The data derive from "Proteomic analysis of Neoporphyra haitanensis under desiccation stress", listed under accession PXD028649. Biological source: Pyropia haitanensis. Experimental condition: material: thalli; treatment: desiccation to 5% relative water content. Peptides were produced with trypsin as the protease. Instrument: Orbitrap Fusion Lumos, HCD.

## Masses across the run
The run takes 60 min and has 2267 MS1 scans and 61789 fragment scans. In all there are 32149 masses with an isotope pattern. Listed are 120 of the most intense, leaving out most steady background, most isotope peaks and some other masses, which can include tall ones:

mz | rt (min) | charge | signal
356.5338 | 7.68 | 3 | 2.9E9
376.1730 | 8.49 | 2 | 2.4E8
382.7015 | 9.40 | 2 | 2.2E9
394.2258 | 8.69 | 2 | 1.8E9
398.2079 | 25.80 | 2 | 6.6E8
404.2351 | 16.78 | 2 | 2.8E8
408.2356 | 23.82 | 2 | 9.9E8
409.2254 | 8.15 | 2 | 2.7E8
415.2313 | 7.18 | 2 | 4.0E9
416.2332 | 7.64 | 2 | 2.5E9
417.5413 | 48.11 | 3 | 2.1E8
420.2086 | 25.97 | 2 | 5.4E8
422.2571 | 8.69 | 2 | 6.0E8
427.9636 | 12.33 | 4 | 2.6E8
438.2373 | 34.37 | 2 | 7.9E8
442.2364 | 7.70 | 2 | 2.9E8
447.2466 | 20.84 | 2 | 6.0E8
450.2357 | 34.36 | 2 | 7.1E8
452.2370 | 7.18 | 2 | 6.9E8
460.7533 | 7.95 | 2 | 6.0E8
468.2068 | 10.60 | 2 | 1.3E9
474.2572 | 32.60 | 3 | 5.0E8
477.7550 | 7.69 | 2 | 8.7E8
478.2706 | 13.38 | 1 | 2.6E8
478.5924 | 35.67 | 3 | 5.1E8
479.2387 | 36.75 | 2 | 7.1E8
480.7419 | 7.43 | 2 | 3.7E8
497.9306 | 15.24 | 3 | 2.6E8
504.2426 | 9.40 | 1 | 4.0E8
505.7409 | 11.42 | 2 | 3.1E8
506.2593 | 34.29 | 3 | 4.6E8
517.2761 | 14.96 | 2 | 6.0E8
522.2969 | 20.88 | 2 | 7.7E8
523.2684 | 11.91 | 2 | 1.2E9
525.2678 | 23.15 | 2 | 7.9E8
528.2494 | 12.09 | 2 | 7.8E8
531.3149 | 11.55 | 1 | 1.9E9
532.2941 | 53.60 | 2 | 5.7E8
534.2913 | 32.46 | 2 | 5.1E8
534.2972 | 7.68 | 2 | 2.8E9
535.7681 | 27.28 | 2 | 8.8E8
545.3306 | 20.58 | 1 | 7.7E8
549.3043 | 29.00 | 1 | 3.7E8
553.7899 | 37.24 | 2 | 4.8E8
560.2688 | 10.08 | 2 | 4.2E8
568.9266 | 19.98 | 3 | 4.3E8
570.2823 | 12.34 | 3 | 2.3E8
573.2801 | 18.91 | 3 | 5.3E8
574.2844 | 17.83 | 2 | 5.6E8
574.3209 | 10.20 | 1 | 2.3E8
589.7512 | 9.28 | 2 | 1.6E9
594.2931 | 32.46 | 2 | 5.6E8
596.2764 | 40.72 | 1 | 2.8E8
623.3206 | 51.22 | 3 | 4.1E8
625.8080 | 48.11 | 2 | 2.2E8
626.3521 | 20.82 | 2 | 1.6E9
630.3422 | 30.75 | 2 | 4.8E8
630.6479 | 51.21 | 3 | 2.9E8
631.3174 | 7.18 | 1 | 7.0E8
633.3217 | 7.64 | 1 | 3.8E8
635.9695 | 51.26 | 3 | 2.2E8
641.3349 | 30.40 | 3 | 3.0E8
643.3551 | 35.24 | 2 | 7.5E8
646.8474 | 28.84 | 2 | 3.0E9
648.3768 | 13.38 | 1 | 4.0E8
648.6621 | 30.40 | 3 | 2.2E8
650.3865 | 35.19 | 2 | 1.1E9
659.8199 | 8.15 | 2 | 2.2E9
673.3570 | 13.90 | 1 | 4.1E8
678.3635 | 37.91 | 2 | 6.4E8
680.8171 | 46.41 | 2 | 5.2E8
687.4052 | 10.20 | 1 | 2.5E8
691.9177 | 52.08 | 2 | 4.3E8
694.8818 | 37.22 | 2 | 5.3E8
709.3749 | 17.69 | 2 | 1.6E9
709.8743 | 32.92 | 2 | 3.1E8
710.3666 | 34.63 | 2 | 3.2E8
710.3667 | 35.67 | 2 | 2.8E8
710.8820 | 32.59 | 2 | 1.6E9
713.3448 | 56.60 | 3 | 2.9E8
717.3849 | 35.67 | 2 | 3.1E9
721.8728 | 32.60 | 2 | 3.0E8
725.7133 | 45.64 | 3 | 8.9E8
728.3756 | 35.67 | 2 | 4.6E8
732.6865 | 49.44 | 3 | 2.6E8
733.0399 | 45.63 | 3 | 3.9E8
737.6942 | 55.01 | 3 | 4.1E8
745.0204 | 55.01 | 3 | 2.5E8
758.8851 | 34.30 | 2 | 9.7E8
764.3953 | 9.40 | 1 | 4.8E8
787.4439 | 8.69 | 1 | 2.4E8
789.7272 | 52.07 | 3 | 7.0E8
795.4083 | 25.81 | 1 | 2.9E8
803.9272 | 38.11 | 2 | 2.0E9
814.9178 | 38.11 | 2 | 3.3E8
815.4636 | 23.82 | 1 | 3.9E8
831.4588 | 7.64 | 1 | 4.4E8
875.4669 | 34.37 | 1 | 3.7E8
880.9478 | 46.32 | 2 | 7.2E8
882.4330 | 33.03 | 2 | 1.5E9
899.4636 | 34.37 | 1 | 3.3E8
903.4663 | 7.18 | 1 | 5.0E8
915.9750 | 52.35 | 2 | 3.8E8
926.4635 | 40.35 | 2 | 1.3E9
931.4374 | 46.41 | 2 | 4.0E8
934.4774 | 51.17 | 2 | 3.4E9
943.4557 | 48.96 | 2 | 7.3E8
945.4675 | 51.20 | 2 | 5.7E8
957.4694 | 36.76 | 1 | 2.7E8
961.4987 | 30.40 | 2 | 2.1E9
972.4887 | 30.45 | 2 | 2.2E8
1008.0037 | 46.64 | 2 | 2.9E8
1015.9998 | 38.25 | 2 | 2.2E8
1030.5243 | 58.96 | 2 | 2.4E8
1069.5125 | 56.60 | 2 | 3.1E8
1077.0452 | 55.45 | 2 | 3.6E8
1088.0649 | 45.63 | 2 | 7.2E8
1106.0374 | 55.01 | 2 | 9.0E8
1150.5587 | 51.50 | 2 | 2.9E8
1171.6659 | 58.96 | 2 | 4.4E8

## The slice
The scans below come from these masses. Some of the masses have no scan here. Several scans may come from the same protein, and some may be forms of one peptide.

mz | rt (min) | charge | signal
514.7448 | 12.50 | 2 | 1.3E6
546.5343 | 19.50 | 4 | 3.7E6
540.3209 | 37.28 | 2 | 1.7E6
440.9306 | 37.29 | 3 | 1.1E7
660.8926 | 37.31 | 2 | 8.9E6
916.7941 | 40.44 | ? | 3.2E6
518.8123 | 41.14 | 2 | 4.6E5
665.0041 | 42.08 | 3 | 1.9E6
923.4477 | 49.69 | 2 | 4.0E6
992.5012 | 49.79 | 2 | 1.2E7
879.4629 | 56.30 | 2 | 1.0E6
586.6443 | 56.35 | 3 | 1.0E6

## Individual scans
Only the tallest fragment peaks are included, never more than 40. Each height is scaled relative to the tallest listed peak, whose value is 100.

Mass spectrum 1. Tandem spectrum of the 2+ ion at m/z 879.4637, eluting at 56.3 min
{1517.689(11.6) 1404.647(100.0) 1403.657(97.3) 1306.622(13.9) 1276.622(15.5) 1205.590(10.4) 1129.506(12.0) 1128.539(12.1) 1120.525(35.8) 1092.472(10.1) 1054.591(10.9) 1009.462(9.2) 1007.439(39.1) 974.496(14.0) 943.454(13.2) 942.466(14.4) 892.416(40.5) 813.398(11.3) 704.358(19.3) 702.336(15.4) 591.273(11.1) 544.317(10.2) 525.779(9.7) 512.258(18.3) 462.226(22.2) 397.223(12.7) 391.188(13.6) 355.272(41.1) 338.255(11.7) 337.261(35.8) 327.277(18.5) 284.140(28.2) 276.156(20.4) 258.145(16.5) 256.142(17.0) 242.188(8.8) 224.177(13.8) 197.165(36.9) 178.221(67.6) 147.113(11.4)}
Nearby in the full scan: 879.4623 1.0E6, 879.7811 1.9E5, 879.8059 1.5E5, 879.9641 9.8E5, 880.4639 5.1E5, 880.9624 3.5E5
Top hit: KLLPWLDGMLEADEK
ID confidence: almost certain
From: Uncharacterized protein (I4F81_004361, A0ACC3BUR7, Pyropia yezoensis)
Marked peaks: y1 = 147.113; b2-H2O = 224.177; b2 = 242.188; y2-H2O = 258.145; y2 = 276.156; PW internal = 284.140; a3 = 327.277; b3-H2O = 337.261; b3 = 355.272; y3 = 391.188; y4 = 462.226; PWLD internal = 512.258; y5 = 591.273; y12++ = 702.336; y6 = 704.358; y8 = 892.416; y9 = 1007.439; b9 = 1054.591; y10 = 1120.525; y11 = 1306.622; y12 = 1403.657

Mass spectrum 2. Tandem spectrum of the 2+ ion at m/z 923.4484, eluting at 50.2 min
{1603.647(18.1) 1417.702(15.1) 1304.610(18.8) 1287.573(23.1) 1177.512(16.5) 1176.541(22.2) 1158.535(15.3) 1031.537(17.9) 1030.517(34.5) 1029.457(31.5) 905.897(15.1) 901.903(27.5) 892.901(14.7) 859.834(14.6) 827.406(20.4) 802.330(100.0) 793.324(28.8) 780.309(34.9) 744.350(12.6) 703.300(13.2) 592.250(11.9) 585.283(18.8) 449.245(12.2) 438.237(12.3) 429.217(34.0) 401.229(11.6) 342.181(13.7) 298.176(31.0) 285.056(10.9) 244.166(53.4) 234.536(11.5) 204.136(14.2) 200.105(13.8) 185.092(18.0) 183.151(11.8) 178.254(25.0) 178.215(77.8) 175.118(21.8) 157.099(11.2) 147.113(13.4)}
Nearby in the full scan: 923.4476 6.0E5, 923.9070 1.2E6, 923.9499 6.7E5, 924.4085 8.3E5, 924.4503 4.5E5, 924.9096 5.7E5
Top hit: SPIMIQFSN[+0.9840]GGGAFYAGK
ID confidence: almost certain
From: Uncharacterized protein (I4F81_004361, A0ACC3BUR7, Pyropia yezoensis)
Marked peaks: y1 = 147.113; a2 = 157.099; b2 = 185.092; y2 = 204.136; b3 = 298.176; b4 = 429.217; y4 = 438.237; y9 = 827.406; y11 = 1029.457; y12-H2O = 1158.535; y12 = 1176.541; y13-NH3 = 1287.573; y13 = 1304.610; y14 = 1417.702

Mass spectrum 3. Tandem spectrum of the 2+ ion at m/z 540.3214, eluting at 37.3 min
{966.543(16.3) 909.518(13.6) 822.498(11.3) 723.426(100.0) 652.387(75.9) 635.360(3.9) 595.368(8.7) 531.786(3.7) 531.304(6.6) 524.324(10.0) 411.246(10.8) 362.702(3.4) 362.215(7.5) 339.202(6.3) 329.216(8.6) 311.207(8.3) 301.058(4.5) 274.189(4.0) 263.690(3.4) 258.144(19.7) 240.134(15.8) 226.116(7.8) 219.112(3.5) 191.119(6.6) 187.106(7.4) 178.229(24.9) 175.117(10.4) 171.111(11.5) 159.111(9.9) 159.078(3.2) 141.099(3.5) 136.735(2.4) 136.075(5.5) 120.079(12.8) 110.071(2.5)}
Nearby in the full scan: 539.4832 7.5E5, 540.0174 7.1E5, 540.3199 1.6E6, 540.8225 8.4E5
Top hit: LGSVAGALHVR
ID confidence: almost certain
From: Uncharacterized protein (I4F81_004361, A0ACC3BUR7, Pyropia yezoensis)
Marked peaks: immonium H = 110.071; SV-CO internal = 159.111; b2 = 171.111; y1 = 175.117; SV internal = 187.106; b3-H2O = 240.134; b3 = 258.144; y2 = 274.189; b4-H2O = 339.202; y7++ = 362.215; y3 = 411.246; y4 = 524.324; parent-H2O++ = 531.304; y5 = 595.368; y6-NH3 = 635.360; y6 = 652.387; y7 = 723.426; y8 = 822.498; y9 = 909.518; y10 = 966.543

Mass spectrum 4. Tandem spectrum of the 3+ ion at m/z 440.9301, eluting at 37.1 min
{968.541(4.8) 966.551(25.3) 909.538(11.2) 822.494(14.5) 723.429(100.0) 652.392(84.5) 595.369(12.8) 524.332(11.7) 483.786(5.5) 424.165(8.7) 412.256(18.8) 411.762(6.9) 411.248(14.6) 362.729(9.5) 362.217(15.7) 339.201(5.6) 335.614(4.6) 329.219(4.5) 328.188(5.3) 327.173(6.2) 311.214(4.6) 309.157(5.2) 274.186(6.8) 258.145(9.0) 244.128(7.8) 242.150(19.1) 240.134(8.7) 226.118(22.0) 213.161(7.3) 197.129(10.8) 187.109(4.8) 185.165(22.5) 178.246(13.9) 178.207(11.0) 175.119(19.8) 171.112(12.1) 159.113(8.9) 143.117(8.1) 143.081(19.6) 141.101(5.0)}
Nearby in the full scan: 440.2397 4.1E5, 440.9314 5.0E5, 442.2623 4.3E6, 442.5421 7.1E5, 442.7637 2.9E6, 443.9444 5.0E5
Compared with scan 3, this peptide measures about 241.14 Da heavier. The two peak together, so the shorter may have broken off the longer in the ion source. Recurring here: scan 3's y4, y5, y6, y7, y7++, y8, y9 and y10. Shifted by that mass: scan 3's b2 to 412.256 (b5 here).
Top hit: AAVLGSVAGALHVR
ID confidence: almost certain
From: Uncharacterized protein (I4F81_004361, A0ACC3BUR7, Pyropia yezoensis)
Marked peaks: b2 = 143.081; AV-CO internal = 143.117; SV-CO internal = 159.113; AV internal = 171.112; y1 = 175.119; VL-CO internal = 185.165; SV internal = 187.109; VL internal = 213.161; GSV-H2O internal = 226.118; LGS-H2O internal = 240.134; b3 = 242.150; GSV internal = 244.128; LGS internal = 258.145; y2 = 274.186; y7++ = 362.217; y3 = 411.248; b5 = 412.256; y4 = 524.332; y5 = 595.369; y6 = 652.392; y7 = 723.429; y8 = 822.494; y9 = 909.538; y10 = 966.551

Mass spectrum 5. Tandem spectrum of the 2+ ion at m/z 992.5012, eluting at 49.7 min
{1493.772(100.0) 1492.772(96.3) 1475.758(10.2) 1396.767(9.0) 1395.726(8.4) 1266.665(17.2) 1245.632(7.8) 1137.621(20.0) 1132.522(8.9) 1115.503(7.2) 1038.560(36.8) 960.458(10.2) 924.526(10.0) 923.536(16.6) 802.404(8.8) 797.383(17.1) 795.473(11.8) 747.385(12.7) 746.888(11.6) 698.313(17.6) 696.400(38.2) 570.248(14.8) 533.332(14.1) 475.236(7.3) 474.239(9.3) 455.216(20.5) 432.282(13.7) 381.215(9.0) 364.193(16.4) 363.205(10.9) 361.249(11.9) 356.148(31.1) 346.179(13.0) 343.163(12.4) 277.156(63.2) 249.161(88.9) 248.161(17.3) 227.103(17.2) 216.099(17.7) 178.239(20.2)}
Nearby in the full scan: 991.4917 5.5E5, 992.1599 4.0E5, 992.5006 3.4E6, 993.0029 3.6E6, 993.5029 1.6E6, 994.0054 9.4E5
Top hit: none found

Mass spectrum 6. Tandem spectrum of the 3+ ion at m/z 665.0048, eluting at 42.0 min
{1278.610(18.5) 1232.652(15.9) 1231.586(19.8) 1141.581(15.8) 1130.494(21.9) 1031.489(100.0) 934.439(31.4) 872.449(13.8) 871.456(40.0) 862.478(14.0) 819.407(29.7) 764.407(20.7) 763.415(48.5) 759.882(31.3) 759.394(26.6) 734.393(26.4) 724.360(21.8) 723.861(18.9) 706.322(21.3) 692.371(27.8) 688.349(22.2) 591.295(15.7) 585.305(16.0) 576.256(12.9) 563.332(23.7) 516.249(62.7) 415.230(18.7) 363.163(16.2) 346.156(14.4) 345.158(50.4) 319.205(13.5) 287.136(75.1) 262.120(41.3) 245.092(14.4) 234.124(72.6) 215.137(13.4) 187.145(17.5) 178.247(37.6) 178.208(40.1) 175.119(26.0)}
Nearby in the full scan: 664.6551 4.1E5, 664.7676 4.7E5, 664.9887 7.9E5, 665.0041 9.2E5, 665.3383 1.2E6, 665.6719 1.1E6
Top hit: NFTIAASFGNVHGVYKPGN
ID confidence: almost certain
From: Uncharacterized protein (I4F81_004361, A0ACC3BUR7, Pyropia yezoensis)
Marked peaks: a2 = 234.124; b2-NH3 = 245.092; b2 = 262.120; y3 = 287.136; b3-H2O = 345.158; b3 = 363.163; y4 = 415.230; y13++ = 688.349; y14++ = 723.861; y14++ isotope = 724.360; y7 = 734.393; y15++ = 759.394; y8 = 871.456; y11 = 1141.581

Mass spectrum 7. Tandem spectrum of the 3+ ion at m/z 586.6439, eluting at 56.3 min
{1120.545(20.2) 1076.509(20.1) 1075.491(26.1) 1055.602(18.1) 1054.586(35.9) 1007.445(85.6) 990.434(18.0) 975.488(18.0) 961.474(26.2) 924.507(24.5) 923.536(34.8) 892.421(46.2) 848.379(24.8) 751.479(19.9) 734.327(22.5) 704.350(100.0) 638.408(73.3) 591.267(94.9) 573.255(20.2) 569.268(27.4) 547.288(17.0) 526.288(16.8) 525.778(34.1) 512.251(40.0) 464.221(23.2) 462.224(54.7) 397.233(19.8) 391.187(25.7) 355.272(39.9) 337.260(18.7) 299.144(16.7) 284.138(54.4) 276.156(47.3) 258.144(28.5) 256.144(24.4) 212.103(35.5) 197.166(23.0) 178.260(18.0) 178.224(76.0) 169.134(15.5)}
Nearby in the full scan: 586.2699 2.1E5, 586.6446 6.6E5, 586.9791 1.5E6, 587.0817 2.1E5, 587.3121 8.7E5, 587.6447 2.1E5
Same neutral mass as scan 1, at another charge and at about the same time. Shared peaks include that scan's y2, y3, y4, y5, y6, y8, y9 and y10.
Top hit: KLLPWLDGMLEADEK
ID confidence: almost certain
From: Uncharacterized protein (I4F81_004361, A0ACC3BUR7, Pyropia yezoensis)
Marked peaks: b3-H2O++ = 169.134; y2-H2O = 258.144; y2 = 276.156; b3-H2O = 337.260; b3 = 355.272; y3 = 391.187; y4 = 462.224; PWLD internal = 512.251; y5-H2O = 573.255; y5 = 591.267; b5 = 638.408; y6 = 704.350; b6 = 751.479; y8 = 892.421; b8 = 923.536; y9 = 1007.445; b9 = 1054.586; y10 = 1120.545

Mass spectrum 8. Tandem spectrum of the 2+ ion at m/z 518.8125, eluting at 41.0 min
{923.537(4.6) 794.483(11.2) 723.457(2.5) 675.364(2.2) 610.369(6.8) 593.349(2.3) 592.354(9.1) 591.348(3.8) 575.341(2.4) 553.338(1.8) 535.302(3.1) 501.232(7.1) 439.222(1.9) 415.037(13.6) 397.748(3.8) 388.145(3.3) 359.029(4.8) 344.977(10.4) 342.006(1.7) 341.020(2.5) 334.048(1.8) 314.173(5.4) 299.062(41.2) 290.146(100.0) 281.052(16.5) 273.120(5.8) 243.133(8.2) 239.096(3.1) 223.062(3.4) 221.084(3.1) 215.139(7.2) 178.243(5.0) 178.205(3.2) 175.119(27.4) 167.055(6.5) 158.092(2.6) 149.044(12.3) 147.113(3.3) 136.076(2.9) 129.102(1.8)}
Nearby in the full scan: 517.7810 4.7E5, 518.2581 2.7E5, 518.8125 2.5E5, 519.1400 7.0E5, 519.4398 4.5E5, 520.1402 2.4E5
Top hit: LEAIGHGVIK
ID confidence: almost certain
From: Uncharacterized protein (I4F81_004361, A0ACC3BUR7, Pyropia yezoensis)
Marked peaks: y1-H2O = 129.102; y1 = 147.113; a2 = 215.139; b2 = 243.133; b3 = 314.173; y8++ = 397.748; y5 = 553.338; y6-NH3 = 593.349; y6 = 610.369; y7 = 723.457; y8 = 794.483; y9 = 923.537

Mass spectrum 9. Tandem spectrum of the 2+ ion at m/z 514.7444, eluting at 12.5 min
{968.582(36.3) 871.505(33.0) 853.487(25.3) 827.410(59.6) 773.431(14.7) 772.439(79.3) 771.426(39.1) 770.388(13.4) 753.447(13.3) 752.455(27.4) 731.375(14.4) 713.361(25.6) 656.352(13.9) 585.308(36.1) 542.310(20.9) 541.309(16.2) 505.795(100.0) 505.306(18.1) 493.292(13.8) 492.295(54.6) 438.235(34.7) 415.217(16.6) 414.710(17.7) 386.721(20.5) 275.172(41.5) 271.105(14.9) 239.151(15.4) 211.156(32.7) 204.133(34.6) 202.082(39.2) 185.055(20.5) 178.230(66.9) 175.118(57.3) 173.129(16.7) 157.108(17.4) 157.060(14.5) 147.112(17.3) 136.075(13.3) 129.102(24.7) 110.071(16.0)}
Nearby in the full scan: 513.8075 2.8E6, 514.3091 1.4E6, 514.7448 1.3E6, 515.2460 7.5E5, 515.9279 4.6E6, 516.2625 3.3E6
Against scan 2, the neutral mass is about 817.41 Da lighter. Shared peaks include scan 2's y1, y2, y4 and y9.
Top hit: SNGGGAFYAGK
ID confidence: almost certain
From: Uncharacterized protein (I4F81_004361, A0ACC3BUR7, Pyropia yezoensis)
Marked peaks: y1-H2O = 129.102; immonium Y = 136.075; y1 = 147.112; b2-NH3 = 185.055; b2 = 202.082; y2 = 204.133; y3 = 275.172; y4 = 438.235; y5 = 585.308; y6 = 656.352; y7 = 713.361; y8 = 770.388; y9 = 827.410

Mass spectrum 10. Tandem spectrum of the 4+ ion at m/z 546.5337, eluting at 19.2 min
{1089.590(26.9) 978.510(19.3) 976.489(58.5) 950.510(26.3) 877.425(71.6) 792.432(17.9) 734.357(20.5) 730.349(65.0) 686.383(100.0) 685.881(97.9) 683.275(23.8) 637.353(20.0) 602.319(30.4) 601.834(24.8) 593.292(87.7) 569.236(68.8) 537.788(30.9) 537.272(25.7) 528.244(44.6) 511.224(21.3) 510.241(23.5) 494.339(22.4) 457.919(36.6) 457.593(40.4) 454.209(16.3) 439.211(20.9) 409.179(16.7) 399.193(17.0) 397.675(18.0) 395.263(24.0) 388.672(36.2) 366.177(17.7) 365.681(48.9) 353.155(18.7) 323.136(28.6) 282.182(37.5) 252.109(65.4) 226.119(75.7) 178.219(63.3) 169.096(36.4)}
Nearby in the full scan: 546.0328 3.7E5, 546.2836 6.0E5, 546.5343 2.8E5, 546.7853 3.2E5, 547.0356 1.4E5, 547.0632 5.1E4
Top hit: HNTTDDKPALLVFHGGSGSTK as its M+1 isotope
ID confidence: highly likely
From: Uncharacterized protein (I4F81_004361, A0ACC3BUR7, Pyropia yezoensis)
Marked peaks: b2 = 252.109; PAL internal = 282.182; b3 = 353.155; y8++ = 365.681; b7-H2O++ = 397.675; y9++ = 439.211; b4 = 454.209; y14+++ = 457.593; PALLV internal = 494.339; b5 = 569.236; y7 = 593.292; y12++ = 601.834; y13++ = 637.353; y14++ = 685.881; y14++ isotope = 686.383; y8 = 730.349; y9 = 877.425; y10 = 976.489; y11 = 1089.590

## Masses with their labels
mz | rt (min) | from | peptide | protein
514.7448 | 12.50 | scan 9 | SNGGGAFYAGK | Uncharacterized protein (A0ACC3BUR7)
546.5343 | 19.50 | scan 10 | HNTTDDKPALLVFHGGSGSTK as its M+1 isotope | Uncharacterized protein (A0ACC3BUR7)
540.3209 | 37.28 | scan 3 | LGSVAGALHVR | Uncharacterized protein (A0ACC3BUR7)
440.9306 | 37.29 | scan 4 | AAVLGSVAGALHVR | Uncharacterized protein (A0ACC3BUR7)
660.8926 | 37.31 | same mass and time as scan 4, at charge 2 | AAVLGSVAGALHVR | Uncharacterized protein (A0ACC3BUR7)
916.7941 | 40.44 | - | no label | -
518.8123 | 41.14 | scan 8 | LEAIGHGVIK | Uncharacterized protein (A0ACC3BUR7)
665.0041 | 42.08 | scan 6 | NFTIAASFGNVHGVYKPGN | Uncharacterized protein (A0ACC3BUR7)
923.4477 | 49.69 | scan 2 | SPIMIQFSN[+0.9840]GGGAFYAGK | Uncharacterized protein (A0ACC3BUR7)
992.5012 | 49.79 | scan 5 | no label | -
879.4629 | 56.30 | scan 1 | KLLPWLDGMLEADEK | Uncharacterized protein (A0ACC3BUR7)
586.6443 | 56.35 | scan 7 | KLLPWLDGMLEADEK | Uncharacterized protein (A0ACC3BUR7)

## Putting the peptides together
- Scans 1, 2, 3, 4, 6, 7, 8, 9 and 10: 8 peptides of Uncharacterized protein (I4F81_004361, A0ACC3BUR7, Pyropia yezoensis). These scans cover residues 54-71, 80-93, 113-127, 214-232, 251-271 and 275-284 of its 358 residues.